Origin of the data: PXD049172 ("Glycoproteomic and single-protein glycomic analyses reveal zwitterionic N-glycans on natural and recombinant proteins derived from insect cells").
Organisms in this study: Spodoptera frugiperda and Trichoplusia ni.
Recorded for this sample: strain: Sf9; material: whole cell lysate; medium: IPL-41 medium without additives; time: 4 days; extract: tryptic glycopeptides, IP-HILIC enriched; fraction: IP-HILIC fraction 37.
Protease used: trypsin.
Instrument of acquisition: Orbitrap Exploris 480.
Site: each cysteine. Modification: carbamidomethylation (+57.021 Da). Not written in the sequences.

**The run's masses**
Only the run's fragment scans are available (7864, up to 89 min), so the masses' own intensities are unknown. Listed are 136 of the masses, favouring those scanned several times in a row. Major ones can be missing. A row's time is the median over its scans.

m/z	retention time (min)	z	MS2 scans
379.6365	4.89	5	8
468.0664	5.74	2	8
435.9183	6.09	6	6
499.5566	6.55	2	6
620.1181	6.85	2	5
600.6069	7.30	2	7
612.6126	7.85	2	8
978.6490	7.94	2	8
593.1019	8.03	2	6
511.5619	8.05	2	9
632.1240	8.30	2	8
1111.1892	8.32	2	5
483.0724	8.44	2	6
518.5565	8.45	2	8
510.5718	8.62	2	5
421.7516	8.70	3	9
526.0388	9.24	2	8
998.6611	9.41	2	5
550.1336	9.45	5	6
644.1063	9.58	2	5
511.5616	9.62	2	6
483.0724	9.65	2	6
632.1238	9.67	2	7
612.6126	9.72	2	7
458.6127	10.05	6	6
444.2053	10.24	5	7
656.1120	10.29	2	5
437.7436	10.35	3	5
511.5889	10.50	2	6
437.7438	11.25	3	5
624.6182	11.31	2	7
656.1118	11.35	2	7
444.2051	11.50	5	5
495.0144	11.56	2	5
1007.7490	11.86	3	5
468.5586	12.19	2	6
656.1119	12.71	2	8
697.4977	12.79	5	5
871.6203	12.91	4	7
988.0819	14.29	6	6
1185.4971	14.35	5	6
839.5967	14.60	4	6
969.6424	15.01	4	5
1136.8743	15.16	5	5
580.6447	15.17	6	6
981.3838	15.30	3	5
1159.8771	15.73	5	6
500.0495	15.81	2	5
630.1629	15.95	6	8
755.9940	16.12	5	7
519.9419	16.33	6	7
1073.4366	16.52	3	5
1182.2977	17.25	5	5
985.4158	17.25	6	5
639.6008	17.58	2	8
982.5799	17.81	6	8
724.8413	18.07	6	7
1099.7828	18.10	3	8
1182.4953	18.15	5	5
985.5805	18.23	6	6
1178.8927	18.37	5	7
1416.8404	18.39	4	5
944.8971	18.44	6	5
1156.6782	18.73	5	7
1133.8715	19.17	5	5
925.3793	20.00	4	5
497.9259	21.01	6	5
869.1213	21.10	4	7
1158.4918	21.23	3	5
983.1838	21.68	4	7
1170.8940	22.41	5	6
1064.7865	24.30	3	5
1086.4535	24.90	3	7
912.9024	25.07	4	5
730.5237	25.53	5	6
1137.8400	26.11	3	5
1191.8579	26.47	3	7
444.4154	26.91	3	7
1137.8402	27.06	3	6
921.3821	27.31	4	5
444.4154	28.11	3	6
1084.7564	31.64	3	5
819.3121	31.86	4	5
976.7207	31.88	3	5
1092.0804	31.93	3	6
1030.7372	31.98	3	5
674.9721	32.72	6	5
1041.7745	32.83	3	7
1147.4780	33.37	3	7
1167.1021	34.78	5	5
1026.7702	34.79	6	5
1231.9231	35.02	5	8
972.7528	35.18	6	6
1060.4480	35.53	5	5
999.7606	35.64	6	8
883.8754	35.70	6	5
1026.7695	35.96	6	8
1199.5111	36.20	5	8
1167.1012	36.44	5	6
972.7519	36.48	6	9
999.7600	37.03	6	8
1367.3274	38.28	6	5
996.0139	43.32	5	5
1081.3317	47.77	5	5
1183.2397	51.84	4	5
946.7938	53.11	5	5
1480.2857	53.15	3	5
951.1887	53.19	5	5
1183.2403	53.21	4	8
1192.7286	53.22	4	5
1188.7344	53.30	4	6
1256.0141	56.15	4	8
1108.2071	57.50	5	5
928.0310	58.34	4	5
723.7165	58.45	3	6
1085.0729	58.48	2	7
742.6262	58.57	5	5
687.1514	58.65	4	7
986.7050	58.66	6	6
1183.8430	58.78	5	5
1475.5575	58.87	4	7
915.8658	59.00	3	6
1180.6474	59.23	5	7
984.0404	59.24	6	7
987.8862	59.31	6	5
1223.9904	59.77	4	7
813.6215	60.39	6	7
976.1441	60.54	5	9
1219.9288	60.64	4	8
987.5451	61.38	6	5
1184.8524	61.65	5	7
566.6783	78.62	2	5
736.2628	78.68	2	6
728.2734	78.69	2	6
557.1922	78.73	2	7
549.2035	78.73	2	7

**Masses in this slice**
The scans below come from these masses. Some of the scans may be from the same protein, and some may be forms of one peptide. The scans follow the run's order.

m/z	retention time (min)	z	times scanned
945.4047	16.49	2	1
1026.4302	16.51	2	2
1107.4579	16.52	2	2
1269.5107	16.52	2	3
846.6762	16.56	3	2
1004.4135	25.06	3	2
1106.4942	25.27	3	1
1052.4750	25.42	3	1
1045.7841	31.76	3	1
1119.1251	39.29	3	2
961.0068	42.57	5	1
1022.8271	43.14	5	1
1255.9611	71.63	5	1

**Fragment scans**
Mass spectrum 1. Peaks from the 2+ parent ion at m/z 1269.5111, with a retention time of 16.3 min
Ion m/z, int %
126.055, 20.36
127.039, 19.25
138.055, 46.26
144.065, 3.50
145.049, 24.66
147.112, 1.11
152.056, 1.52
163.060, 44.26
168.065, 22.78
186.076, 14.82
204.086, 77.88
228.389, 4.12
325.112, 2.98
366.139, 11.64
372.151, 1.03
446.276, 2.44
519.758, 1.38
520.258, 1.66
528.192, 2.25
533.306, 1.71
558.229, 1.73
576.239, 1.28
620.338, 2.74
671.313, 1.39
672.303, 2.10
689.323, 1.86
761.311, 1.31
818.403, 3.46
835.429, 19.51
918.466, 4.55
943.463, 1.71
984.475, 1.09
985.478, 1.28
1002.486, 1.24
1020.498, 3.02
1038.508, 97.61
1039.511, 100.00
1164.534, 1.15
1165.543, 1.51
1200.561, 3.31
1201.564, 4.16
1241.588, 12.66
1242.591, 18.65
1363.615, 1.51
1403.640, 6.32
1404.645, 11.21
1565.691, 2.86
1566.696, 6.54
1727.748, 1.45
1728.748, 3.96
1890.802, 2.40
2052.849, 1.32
Candidate sequences:
* TN(HexNAc2Hex8)SSWLK (90%)
From: beta-glucosidase (SFRICE_026911, A0A2H1WB70)
Assignments: {"147.11": "y1", "446.28": "y3", "533.31": "y4", "620.34": "y5", "576.24": "b5", "689.32": "b6", "372.15": "b4-H2O", "558.23": "b5-H2O", "671.31": "b6-H2O", "672.30": "b6-NH3", "138.06": "ox HexNAc fragment", "144.07": "ox HexNAc fragment", "168.07": "ox HexNAc-2H2O", "186.08": "ox HexNAc-H2O", "204.09": "ox HexNAc", "366.14": "ox HexHexNAc", "519.76": "Y1++", "528.19": "ox Hex2HexNAc", "835.43": "Y0", "1038.51": "Y1", "1241.59": "Y2", "1403.64": "Y3", "1565.69": "Y4", "1727.75": "Y5", "520.26": "Y1++ isotope", "1039.51": "Y1 isotope", "1242.59": "Y2 isotope"}

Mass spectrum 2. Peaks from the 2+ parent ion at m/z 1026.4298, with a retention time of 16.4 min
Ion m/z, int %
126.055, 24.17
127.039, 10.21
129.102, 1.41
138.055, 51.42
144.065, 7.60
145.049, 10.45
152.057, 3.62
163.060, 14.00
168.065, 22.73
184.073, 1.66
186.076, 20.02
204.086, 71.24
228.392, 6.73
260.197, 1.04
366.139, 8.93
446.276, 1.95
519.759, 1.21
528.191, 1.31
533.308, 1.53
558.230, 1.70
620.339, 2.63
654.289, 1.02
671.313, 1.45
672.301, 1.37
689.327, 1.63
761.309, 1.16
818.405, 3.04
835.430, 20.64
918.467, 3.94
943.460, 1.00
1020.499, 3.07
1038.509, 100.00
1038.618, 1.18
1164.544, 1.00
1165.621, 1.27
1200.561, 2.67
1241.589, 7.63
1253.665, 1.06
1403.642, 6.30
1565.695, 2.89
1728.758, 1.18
Candidate sequences:
* TN(HexNAc2Hex5)SSWLK (90%)
From: beta-glucosidase (SFRICE_026911, A0A2H1WB70)
Assignments: {"260.20": "y2", "446.28": "y3", "533.31": "y4", "620.34": "y5", "689.33": "b6", "129.10": "y1-H2O", "558.23": "b5-H2O", "671.31": "b6-H2O", "672.30": "b6-NH3", "138.06": "ox HexNAc fragment", "144.07": "ox HexNAc fragment", "168.07": "ox HexNAc-2H2O", "186.08": "ox HexNAc-H2O", "204.09": "ox HexNAc", "366.14": "ox HexHexNAc", "519.76": "Y1++", "528.19": "ox Hex2HexNAc", "835.43": "Y0", "1038.51": "Y1", "1241.59": "Y2", "1403.64": "Y3", "1565.70": "Y4"}

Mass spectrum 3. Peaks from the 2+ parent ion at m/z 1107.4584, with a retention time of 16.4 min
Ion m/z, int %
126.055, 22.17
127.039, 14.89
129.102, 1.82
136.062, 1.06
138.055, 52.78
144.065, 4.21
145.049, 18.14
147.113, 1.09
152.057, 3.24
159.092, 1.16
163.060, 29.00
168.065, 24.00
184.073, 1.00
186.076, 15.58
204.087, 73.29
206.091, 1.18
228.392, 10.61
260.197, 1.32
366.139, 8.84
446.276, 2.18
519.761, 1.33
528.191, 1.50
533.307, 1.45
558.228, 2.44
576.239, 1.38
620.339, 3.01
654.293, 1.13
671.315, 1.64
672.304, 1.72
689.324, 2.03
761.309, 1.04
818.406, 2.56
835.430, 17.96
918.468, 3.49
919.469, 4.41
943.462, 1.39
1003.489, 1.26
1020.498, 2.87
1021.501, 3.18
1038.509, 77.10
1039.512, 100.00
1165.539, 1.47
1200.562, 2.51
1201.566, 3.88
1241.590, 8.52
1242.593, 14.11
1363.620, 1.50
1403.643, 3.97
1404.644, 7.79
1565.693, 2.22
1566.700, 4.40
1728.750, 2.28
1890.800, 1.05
Candidate sequences:
* TN(HexNAc2Hex6)SSWLK (90%)
From: beta-glucosidase (SFRICE_026911, A0A2H1WB70)
Assignments: {"147.11": "y1", "260.20": "y2", "446.28": "y3", "533.31": "y4", "620.34": "y5", "576.24": "b5", "689.32": "b6", "129.10": "y1-H2O", "558.23": "b5-H2O", "671.32": "b6-H2O", "672.30": "b6-NH3", "138.06": "ox HexNAc fragment", "144.07": "ox HexNAc fragment", "168.07": "ox HexNAc-2H2O", "186.08": "ox HexNAc-H2O", "204.09": "ox HexNAc", "366.14": "ox HexHexNAc", "519.76": "Y1++", "528.19": "ox Hex2HexNAc", "835.43": "Y0", "1038.51": "Y1", "1241.59": "Y2", "1403.64": "Y3", "1565.69": "Y4", "159.09": "immonium W", "1039.51": "Y1 isotope"}

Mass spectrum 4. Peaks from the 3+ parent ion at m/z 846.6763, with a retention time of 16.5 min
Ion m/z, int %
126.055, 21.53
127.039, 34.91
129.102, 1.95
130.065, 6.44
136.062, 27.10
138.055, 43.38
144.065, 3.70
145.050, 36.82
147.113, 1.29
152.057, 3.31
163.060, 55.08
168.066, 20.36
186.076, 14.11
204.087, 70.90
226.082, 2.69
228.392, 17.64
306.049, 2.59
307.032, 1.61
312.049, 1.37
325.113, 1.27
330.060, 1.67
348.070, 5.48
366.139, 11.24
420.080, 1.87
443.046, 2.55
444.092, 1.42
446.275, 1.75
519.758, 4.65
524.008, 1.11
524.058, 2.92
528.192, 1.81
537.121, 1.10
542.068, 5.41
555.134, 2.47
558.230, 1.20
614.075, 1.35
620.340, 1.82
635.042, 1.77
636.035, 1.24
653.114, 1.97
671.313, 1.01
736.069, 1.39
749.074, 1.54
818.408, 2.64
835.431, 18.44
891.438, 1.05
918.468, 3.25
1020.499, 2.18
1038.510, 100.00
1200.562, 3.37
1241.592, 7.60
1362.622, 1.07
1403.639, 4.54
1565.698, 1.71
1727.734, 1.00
Candidate sequences:
* TN(HexNAc2Hex8)SSWLK (90%)
From: beta-glucosidase (SFRICE_026911, A0A2H1WB70)
Assignments: {"147.11": "y1", "446.28": "y3", "620.34": "y5", "129.10": "y1-H2O", "558.23": "b5-H2O", "671.31": "b6-H2O", "138.06": "ox HexNAc fragment", "144.07": "ox HexNAc fragment", "168.07": "ox HexNAc-2H2O", "186.08": "ox HexNAc-H2O", "204.09": "ox HexNAc", "366.14": "ox HexHexNAc", "519.76": "Y1++", "528.19": "ox Hex2HexNAc", "835.43": "Y0", "1038.51": "Y1", "1241.59": "Y2", "1403.64": "Y3", "1565.70": "Y4", "1727.73": "Y5"}

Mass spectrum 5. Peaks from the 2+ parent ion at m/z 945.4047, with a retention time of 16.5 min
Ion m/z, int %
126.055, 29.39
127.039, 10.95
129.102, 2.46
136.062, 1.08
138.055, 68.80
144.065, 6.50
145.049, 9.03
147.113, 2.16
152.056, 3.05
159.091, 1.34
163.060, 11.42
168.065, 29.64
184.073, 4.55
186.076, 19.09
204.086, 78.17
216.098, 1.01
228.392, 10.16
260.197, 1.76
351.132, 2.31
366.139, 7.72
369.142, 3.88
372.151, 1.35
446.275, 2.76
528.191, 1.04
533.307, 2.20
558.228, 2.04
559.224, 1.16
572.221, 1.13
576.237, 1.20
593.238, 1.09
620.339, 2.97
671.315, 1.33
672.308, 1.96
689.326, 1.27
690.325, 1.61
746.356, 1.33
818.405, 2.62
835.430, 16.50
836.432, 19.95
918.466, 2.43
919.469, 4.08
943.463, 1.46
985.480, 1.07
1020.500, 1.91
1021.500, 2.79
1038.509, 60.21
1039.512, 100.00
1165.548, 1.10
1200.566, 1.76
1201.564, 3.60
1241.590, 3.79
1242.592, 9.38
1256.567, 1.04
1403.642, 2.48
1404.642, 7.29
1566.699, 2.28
Candidate sequences:
* TN(HexNAc2Hex4)SSWLK (90%)
From: beta-glucosidase (SFRICE_026911, A0A2H1WB70)
Assignments: {"147.11": "y1", "260.20": "y2", "446.28": "y3", "533.31": "y4", "620.34": "y5", "216.10": "b2", "576.24": "b5", "689.33": "b6", "129.10": "y1-H2O", "372.15": "b4-H2O", "558.23": "b5-H2O", "671.32": "b6-H2O", "138.06": "ox HexNAc fragment", "144.07": "ox HexNAc fragment", "168.07": "ox HexNAc-2H2O", "186.08": "ox HexNAc-H2O", "204.09": "ox HexNAc", "366.14": "ox HexHexNAc", "528.19": "ox Hex2HexNAc", "835.43": "Y0", "1038.51": "Y1", "1241.59": "Y2", "1403.64": "Y3", "159.09": "immonium W"}

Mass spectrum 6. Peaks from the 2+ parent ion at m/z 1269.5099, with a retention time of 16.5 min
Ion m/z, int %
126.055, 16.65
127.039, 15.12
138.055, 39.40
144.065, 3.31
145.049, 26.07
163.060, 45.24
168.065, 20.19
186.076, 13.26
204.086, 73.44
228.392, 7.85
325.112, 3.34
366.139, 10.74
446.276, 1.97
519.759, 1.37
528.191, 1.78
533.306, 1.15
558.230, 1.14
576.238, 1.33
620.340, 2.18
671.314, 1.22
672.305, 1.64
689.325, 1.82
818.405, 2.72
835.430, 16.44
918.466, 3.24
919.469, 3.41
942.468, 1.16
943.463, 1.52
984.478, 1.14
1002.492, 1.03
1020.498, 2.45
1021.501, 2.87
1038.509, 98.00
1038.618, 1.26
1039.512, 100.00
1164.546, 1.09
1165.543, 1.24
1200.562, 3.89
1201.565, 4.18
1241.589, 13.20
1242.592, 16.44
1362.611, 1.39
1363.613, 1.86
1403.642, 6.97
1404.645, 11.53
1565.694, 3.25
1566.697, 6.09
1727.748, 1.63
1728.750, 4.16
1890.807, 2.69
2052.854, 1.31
Candidate sequences:
* TN(HexNAc2Hex8)SSWLK (90%)
From: beta-glucosidase (SFRICE_026911, A0A2H1WB70)
Assignments: {"446.28": "y3", "533.31": "y4", "620.34": "y5", "576.24": "b5", "689.33": "b6", "558.23": "b5-H2O", "671.31": "b6-H2O", "138.06": "ox HexNAc fragment", "144.07": "ox HexNAc fragment", "168.07": "ox HexNAc-2H2O", "186.08": "ox HexNAc-H2O", "204.09": "ox HexNAc", "366.14": "ox HexHexNAc", "519.76": "Y1++", "528.19": "ox Hex2HexNAc", "835.43": "Y0", "1038.51": "Y1", "1241.59": "Y2", "1403.64": "Y3", "1565.69": "Y4", "1727.75": "Y5", "1039.51": "Y1 isotope", "1242.59": "Y2 isotope", "1404.65": "Y3 isotope", "1566.70": "Y4 isotope"}

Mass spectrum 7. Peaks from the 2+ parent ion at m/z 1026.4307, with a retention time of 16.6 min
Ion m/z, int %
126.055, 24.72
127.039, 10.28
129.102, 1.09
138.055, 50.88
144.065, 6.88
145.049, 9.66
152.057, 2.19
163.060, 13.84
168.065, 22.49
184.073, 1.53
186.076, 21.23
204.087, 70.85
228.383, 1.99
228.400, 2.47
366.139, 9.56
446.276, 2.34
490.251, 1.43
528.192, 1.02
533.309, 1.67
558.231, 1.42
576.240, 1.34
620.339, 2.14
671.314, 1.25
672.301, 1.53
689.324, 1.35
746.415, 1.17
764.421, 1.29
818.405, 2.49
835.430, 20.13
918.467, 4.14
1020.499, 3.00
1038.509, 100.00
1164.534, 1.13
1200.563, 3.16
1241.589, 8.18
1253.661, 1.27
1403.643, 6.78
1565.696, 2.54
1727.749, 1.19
Candidate sequences:
* TN(HexNAc2Hex5)SSWLK (90%)
From: beta-glucosidase (SFRICE_026911, A0A2H1WB70)
Assignments: {"446.28": "y3", "533.31": "y4", "620.34": "y5", "576.24": "b5", "689.32": "b6", "129.10": "y1-H2O", "558.23": "b5-H2O", "671.31": "b6-H2O", "672.30": "b6-NH3", "138.06": "ox HexNAc fragment", "144.07": "ox HexNAc fragment", "168.07": "ox HexNAc-2H2O", "186.08": "ox HexNAc-H2O", "204.09": "ox HexNAc", "366.14": "ox HexHexNAc", "528.19": "ox Hex2HexNAc", "835.43": "Y0", "1038.51": "Y1", "1241.59": "Y2", "1403.64": "Y3", "1565.70": "Y4", "1727.75": "Y5"}

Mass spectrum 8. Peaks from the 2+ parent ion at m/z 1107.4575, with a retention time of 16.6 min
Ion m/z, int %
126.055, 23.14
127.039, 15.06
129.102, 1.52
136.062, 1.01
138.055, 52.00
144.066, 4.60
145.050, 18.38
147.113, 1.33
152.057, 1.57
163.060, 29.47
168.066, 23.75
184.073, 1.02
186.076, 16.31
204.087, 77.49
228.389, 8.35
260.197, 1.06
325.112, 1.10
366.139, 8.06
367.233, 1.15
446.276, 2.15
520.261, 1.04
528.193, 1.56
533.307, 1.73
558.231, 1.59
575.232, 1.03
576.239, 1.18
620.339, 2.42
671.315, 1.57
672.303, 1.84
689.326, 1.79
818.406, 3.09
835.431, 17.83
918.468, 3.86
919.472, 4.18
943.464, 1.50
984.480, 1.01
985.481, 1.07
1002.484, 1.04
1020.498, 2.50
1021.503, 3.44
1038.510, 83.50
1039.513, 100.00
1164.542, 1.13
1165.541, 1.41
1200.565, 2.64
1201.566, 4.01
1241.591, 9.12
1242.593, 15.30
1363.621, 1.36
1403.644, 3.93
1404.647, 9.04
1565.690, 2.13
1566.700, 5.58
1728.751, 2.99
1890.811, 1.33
Candidate sequences:
* TN(HexNAc2Hex6)SSWLK (90%)
From: beta-glucosidase (SFRICE_026911, A0A2H1WB70)
Assignments: {"147.11": "y1", "260.20": "y2", "446.28": "y3", "533.31": "y4", "620.34": "y5", "576.24": "b5", "689.33": "b6", "129.10": "y1-H2O", "558.23": "b5-H2O", "671.32": "b6-H2O", "672.30": "b6-NH3", "138.06": "ox HexNAc fragment", "144.07": "ox HexNAc fragment", "168.07": "ox HexNAc-2H2O", "186.08": "ox HexNAc-H2O", "204.09": "ox HexNAc", "366.14": "ox HexHexNAc", "528.19": "ox Hex2HexNAc", "835.43": "Y0", "1038.51": "Y1", "1241.59": "Y2", "1403.64": "Y3", "1565.69": "Y4", "1039.51": "Y1 isotope"}

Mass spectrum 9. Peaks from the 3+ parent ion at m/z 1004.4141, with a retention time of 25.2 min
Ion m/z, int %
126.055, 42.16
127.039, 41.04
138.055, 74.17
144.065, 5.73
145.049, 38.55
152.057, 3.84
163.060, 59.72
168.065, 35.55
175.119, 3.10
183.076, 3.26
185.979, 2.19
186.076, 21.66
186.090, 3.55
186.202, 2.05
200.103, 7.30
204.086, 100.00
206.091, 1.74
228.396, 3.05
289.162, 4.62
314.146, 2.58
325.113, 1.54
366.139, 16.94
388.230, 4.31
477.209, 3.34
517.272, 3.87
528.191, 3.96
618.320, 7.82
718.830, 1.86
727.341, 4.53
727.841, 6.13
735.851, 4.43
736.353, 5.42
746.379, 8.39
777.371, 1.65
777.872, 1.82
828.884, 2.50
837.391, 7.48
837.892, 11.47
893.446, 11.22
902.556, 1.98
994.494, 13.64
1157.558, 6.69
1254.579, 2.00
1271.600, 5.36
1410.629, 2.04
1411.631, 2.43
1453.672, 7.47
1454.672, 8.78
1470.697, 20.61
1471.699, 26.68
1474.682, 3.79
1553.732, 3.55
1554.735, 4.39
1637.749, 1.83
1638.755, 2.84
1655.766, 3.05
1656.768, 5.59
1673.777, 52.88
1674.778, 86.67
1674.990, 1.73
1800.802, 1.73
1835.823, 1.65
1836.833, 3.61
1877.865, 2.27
Candidate sequences:
* AQN(HexNAc2Hex7)YTFQTEVNR (90%)
From: Endoplasmin (LOC118262141, A0A9R0EES5)
Assignments: {"175.12": "y1", "289.16": "y2", "388.23": "y3", "517.27": "y4", "618.32": "y5", "746.38": "y6", "893.45": "y7", "994.49": "y8", "1157.56": "y9", "1271.60": "y10", "200.10": "b2", "314.15": "b3", "477.21": "b4", "1254.58": "y10-NH3", "183.08": "b2-NH3", "138.06": "ox HexNAc fragment", "144.07": "ox HexNAc fragment", "168.07": "ox HexNAc-2H2O", "186.08": "ox HexNAc-H2O", "204.09": "ox HexNAc", "366.14": "ox HexHexNAc", "528.19": "ox Hex2HexNAc", "735.85": "Y0++", "837.39": "Y1++", "1470.70": "Y0", "1673.78": "Y1", "736.35": "Y0++ isotope", "837.89": "Y1++ isotope", "1471.70": "Y0 isotope", "1674.78": "Y1 isotope"}

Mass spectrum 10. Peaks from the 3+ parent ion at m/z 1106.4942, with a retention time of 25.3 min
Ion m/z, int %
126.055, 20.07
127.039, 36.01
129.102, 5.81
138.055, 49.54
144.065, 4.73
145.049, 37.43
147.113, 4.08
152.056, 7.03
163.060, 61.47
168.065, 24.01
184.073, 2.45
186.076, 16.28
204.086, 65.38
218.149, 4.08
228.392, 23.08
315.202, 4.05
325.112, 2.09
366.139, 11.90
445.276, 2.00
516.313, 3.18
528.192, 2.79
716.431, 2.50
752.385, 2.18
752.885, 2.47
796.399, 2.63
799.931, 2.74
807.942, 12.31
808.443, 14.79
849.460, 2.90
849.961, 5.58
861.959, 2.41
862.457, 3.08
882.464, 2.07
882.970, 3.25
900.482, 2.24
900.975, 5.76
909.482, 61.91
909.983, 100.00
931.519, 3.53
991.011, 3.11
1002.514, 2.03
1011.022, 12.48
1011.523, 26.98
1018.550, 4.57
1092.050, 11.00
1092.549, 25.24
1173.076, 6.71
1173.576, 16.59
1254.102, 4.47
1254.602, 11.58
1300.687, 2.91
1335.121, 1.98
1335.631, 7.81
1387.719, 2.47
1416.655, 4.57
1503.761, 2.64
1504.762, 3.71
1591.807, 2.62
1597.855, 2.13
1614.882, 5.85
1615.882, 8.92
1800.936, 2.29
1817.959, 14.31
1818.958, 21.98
Candidate sequences:
* KVSPN(HexNAc2Hex8)ASGSASIANLAK (90%)
From: SFRICE_008314 (SFRICE_008314, A0A2H1WAL2)
Assignments: {"147.11": "y1", "218.15": "y2", "445.28": "y4", "516.31": "y5", "716.43": "y7", "931.52": "y10", "1018.55": "y11", "1300.69": "y14", "1387.72": "y15", "315.20": "b3", "129.10": "y1-H2O", "138.06": "ox HexNAc fragment", "144.07": "ox HexNAc fragment", "168.07": "ox HexNAc-2H2O", "186.08": "ox HexNAc-H2O", "204.09": "ox HexNAc", "366.14": "ox HexHexNAc", "528.19": "ox Hex2HexNAc", "807.94": "Y0++", "909.48": "Y1++", "1011.02": "Y2++", "1092.05": "Y3++", "1173.08": "Y4++", "1254.10": "Y5++", "1614.88": "Y0", "1817.96": "Y1", "808.44": "Y0++ isotope", "909.98": "Y1++ isotope", "1011.52": "Y2++ isotope", "1092.55": "Y3++ isotope", "1173.58": "Y4++ isotope", "1254.60": "Y5++ isotope", "1615.88": "Y0 isotope", "1818.96": "Y1 isotope"}

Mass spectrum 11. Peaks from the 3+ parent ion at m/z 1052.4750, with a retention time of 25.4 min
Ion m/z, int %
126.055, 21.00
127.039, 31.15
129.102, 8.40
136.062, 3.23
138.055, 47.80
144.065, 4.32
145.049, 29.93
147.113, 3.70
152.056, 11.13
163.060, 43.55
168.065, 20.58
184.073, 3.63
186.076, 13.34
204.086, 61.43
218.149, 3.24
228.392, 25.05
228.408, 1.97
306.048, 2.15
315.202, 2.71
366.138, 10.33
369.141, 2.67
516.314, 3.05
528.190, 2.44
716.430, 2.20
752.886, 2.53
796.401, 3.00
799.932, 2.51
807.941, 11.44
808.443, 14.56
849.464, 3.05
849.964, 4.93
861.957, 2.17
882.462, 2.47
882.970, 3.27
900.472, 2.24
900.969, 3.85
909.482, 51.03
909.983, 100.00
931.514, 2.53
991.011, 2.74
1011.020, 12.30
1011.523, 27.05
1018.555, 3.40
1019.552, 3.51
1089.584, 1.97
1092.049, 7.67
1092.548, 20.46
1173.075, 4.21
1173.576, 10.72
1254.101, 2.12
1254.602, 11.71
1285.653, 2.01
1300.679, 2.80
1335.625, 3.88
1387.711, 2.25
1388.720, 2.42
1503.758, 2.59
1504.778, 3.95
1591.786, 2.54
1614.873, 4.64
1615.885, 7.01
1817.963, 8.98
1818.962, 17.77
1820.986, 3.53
Candidate sequences:
* KVSPN(HexNAc2Hex7)ASGSASIANLAK (90%)
From: SFRICE_008314 (SFRICE_008314, A0A2H1WAL2)
Assignments: {"147.11": "y1", "218.15": "y2", "516.31": "y5", "716.43": "y7", "931.51": "y10", "1018.56": "y11", "1089.58": "y12", "1300.68": "y14", "1387.71": "y15", "315.20": "b3", "129.10": "y1-H2O", "138.06": "ox HexNAc fragment", "144.07": "ox HexNAc fragment", "168.07": "ox HexNAc-2H2O", "186.08": "ox HexNAc-H2O", "204.09": "ox HexNAc", "366.14": "ox HexHexNAc", "528.19": "ox Hex2HexNAc", "807.94": "Y0++", "909.48": "Y1++", "1011.02": "Y2++", "1092.05": "Y3++", "1173.08": "Y4++", "1254.10": "Y5++", "1614.87": "Y0", "1817.96": "Y1", "808.44": "Y0++ isotope", "909.98": "Y1++ isotope", "1011.52": "Y2++ isotope", "1019.55": "y11 isotope", "1173.58": "Y4++ isotope", "1388.72": "y15 isotope", "1615.89": "Y0 isotope", "1818.96": "Y1 isotope"}

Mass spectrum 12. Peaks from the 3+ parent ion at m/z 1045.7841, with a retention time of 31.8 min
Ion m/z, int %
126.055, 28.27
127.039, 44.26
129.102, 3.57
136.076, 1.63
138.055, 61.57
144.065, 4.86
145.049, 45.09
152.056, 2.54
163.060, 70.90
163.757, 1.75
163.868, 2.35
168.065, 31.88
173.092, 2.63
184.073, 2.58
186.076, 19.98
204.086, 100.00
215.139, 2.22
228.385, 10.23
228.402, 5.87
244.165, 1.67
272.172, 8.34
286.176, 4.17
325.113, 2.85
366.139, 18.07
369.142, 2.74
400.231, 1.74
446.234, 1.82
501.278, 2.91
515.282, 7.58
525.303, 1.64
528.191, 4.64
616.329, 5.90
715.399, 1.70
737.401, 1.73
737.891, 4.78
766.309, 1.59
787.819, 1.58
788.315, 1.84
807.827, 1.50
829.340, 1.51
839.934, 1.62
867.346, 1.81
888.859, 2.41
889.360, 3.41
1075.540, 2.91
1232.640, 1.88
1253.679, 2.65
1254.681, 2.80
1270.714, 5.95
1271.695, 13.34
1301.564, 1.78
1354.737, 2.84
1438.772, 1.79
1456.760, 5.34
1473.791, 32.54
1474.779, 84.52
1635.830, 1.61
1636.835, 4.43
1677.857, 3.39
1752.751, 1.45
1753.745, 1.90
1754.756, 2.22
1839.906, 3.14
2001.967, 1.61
Candidate sequences:
* TALLSGN(HexNAc2Hex9)ITQPR (90%)
From: Low-density lipoprotein receptor-related protein 2 isoform X1 (LOC118272398, A0A9R0D8W9)
Assignments: {"272.17": "y2", "400.23": "y3", "501.28": "y4", "173.09": "b2", "286.18": "b3", "525.30": "b6-H2O", "138.06": "ox HexNAc fragment", "144.07": "ox HexNAc fragment", "168.07": "ox HexNAc-2H2O", "186.08": "ox HexNAc-H2O", "204.09": "ox HexNAc", "366.14": "ox HexHexNAc", "528.19": "ox Hex2HexNAc", "737.40": "Y1++", "1270.71": "Y0", "1473.79": "Y1", "215.14": "int IT"}

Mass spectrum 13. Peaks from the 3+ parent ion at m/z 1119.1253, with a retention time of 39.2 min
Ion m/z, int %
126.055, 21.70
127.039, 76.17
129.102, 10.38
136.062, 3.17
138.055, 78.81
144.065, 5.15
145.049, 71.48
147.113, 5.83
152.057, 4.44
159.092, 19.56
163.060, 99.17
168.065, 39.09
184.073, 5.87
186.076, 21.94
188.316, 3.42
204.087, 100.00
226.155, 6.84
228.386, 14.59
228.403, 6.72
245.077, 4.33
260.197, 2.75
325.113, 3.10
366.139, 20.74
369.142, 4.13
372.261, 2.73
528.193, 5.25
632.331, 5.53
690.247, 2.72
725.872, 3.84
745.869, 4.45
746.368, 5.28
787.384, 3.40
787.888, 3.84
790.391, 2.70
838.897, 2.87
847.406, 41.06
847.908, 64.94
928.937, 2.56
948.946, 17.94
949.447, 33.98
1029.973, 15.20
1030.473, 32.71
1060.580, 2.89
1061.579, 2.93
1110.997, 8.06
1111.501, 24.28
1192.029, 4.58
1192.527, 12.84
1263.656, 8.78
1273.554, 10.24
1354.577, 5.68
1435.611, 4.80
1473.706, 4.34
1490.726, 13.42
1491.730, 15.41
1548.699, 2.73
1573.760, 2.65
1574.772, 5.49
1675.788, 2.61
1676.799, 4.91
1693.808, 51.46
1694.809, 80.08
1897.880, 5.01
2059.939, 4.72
Candidate sequences:
* DEWPKTN(HexNAc2Hex9)SSWLK (90%)
From: beta-glucosidase (SFRICE_026911, A0A2H1WB70)
Assignments: {"147.11": "y1", "260.20": "y2", "1060.58": "y9", "245.08": "b2", "129.10": "y1-H2O", "138.06": "ox HexNAc fragment", "144.07": "ox HexNAc fragment", "168.07": "ox HexNAc-2H2O", "186.08": "ox HexNAc-H2O", "204.09": "ox HexNAc", "366.14": "ox HexHexNAc", "528.19": "ox Hex2HexNAc", "745.87": "Y0++", "847.41": "Y1++", "948.95": "Y2++", "1029.97": "Y3++", "1111.00": "Y4++", "1192.03": "Y5++", "1490.73": "Y0", "1693.81": "Y1", "159.09": "immonium W", "746.37": "Y0++ isotope", "847.91": "Y1++ isotope", "949.45": "Y2++ isotope", "1030.47": "Y3++ isotope", "1061.58": "y9 isotope", "1491.73": "Y0 isotope", "1694.81": "Y1 isotope"}

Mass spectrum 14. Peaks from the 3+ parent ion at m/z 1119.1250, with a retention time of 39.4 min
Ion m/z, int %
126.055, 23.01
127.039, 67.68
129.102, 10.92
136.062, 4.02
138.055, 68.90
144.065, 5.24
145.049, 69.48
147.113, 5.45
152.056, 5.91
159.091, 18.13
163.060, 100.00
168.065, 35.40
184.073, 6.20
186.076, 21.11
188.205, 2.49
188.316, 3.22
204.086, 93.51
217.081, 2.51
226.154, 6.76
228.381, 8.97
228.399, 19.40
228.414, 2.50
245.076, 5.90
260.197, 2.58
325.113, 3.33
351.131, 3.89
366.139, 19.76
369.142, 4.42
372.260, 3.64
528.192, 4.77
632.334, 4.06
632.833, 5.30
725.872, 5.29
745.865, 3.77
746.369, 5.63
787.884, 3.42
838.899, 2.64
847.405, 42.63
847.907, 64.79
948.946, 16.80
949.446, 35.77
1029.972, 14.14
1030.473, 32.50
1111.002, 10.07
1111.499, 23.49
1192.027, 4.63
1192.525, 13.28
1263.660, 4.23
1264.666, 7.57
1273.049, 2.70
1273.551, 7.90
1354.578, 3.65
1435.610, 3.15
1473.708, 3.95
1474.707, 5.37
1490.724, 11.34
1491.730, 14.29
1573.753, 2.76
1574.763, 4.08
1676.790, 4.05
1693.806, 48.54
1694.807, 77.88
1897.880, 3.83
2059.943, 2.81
Candidate sequences:
* DEWPKTN(HexNAc2Hex9)SSWLK (90%)
From: beta-glucosidase (SFRICE_026911, A0A2H1WB70)
Assignments: {"147.11": "y1", "260.20": "y2", "245.08": "b2", "129.10": "y1-H2O", "217.08": "a2", "138.06": "ox HexNAc fragment", "144.07": "ox HexNAc fragment", "168.07": "ox HexNAc-2H2O", "186.08": "ox HexNAc-H2O", "204.09": "ox HexNAc", "366.14": "ox HexHexNAc", "528.19": "ox Hex2HexNAc", "745.87": "Y0++", "847.41": "Y1++", "948.95": "Y2++", "1029.97": "Y3++", "1111.00": "Y4++", "1192.03": "Y5++", "1490.72": "Y0", "1693.81": "Y1", "159.09": "immonium W", "746.37": "Y0++ isotope", "847.91": "Y1++ isotope", "949.45": "Y2++ isotope", "1030.47": "Y3++ isotope", "1111.50": "Y4++ isotope", "1491.73": "Y0 isotope", "1694.81": "Y1 isotope"}

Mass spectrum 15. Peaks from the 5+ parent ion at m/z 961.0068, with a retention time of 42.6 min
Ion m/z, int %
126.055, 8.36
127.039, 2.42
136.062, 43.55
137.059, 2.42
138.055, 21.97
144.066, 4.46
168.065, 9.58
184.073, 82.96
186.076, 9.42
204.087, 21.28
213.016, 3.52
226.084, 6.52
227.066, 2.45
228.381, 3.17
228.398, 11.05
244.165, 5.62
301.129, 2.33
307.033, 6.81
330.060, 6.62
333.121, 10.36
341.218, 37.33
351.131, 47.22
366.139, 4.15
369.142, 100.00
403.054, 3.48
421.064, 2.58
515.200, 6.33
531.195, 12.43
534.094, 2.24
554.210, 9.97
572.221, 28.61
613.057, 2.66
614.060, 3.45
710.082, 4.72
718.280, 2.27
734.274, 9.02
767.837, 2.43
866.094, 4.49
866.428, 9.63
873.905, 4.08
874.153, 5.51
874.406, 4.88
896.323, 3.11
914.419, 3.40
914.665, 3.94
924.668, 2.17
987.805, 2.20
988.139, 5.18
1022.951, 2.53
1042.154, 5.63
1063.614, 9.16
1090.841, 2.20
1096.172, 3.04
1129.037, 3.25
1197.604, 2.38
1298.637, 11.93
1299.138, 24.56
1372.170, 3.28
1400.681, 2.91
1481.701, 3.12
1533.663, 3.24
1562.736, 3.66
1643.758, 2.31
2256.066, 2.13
Candidate sequences:
* HYTNYSLHNAEPADNLLVPPK carrying about 2408 Da of N-glycan of unsettled composition (90%)
From: alpha-glucosidase (LOC118275538, A0A9R0EUG7)
Assignments: {"244.17": "y2", "341.22": "y3", "1063.61": "y10", "301.13": "b2", "138.06": "ox HexNAc fragment", "144.07": "ox HexNAc fragment", "168.07": "ox HexNAc-2H2O", "186.08": "ox HexNAc-H2O", "204.09": "ox HexNAc", "366.14": "ox HexHexNAc", "866.09": "Y1+++", "987.81": "Y3+++", "1298.64": "Y1++", "866.43": "Y1+++ isotope", "988.14": "Y3+++ isotope", "1299.14": "Y1++ isotope"}

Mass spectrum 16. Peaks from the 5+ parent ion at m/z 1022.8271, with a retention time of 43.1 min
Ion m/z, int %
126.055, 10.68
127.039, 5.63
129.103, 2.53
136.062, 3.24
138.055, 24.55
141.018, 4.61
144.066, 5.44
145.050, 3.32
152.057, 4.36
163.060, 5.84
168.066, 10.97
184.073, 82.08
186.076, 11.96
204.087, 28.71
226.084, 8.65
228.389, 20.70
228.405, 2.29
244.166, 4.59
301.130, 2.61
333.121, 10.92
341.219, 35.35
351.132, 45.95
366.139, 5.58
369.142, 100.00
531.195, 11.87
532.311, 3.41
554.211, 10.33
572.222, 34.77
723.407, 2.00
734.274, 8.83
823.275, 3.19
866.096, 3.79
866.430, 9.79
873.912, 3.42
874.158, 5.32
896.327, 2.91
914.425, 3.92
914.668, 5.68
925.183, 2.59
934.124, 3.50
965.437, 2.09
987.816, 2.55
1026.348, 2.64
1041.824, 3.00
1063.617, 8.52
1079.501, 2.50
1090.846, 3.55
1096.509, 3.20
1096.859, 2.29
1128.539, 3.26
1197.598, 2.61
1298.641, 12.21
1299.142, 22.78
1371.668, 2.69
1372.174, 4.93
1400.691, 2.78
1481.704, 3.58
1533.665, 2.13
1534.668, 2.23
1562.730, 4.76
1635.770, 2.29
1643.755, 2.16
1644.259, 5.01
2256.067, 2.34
Candidate sequences:
* HYTNYSLHNAEPADNLLVPPK carrying about 2716 Da of N-glycan of unsettled composition, taking the precursor as the M+1 isotope peak (90%)
From: alpha-glucosidase (LOC118275538, A0A9R0EUG7)
Assignments: {"244.17": "y2", "341.22": "y3", "1063.62": "y10", "532.31": "y10++", "301.13": "b2", "129.10": "y1-H2O", "138.06": "ox HexNAc fragment", "144.07": "ox HexNAc fragment", "168.07": "ox HexNAc-2H2O", "186.08": "ox HexNAc-H2O", "204.09": "ox HexNAc", "366.14": "ox HexHexNAc", "866.10": "Y1+++", "1041.82": "Y4+++", "1298.64": "Y1++", "1371.67": "Y1+Fuc++", "866.43": "Y1+++ isotope", "1299.14": "Y1++ isotope", "1372.17": "Y1+Fuc++ isotope"}

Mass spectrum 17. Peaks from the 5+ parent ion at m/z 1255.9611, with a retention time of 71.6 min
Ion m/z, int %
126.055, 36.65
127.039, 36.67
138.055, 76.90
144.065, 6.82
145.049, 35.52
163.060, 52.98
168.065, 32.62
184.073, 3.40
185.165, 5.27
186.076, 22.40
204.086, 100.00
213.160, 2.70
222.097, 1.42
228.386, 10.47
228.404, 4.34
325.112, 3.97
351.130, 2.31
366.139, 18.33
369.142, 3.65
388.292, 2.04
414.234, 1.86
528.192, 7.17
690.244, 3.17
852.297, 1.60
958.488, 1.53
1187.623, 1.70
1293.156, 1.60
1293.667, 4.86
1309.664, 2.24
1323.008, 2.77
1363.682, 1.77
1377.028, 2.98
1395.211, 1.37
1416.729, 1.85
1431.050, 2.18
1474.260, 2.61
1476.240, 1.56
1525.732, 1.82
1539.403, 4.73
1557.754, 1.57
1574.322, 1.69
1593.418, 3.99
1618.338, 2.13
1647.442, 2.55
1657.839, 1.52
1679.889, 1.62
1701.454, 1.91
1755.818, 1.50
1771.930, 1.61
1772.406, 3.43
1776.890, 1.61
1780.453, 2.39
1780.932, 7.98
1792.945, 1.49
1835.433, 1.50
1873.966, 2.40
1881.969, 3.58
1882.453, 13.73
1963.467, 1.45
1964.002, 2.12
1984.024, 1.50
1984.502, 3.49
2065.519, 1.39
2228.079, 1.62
Candidate sequences: no confident match

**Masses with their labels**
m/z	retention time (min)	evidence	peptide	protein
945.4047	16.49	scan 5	TN(HexNAc2Hex4)SSWLK	beta-glucosidase (A0A2H1WB70)
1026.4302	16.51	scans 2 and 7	TN(HexNAc2Hex5)SSWLK	beta-glucosidase (A0A2H1WB70)
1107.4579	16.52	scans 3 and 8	TN(HexNAc2Hex6)SSWLK	beta-glucosidase (A0A2H1WB70)
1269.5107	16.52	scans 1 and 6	TN(HexNAc2Hex8)SSWLK	beta-glucosidase (A0A2H1WB70)
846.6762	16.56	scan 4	TN(HexNAc2Hex8)SSWLK	beta-glucosidase (A0A2H1WB70)
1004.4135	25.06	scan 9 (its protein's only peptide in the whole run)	AQN(HexNAc2Hex7)YTFQTEVNR	Endoplasmin (A0A9R0EES5) (rests on one peptide)
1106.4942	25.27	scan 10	KVSPN(HexNAc2Hex8)ASGSASIANLAK	SFRICE_008314 (A0A2H1WAL2)
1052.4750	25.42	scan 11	KVSPN(HexNAc2Hex7)ASGSASIANLAK	SFRICE_008314 (A0A2H1WAL2)
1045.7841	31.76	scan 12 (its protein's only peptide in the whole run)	TALLSGN(HexNAc2Hex9)ITQPR	Low-density lipoprotein receptor-related protein 2 isoform X1 (A0A9R0D8W9) (rests on one peptide)
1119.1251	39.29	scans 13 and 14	DEWPKTN(HexNAc2Hex9)SSWLK	beta-glucosidase (A0A2H1WB70)
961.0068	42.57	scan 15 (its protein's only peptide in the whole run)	HYTNYSLHNAEPADNLLVPPK carrying about 2408 Da of N-glycan of unsettled composition	alpha-glucosidase (A0A9R0EUG7) (rests on one peptide)
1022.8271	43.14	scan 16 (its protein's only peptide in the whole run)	HYTNYSLHNAEPADNLLVPPK carrying about 2716 Da of N-glycan of unsettled composition, taking the precursor as the M+1 isotope peak	alpha-glucosidase (A0A9R0EUG7) (rests on one peptide)
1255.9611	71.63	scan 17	no label	-

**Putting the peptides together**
- Scans 1, 2, 3, 4, 5, 6, 7, 8, 13 and 14: 2 peptides of beta-glucosidase (SFRICE_026911, A0A2H1WB70). These scans cover residues 387-398 of its 525 residues.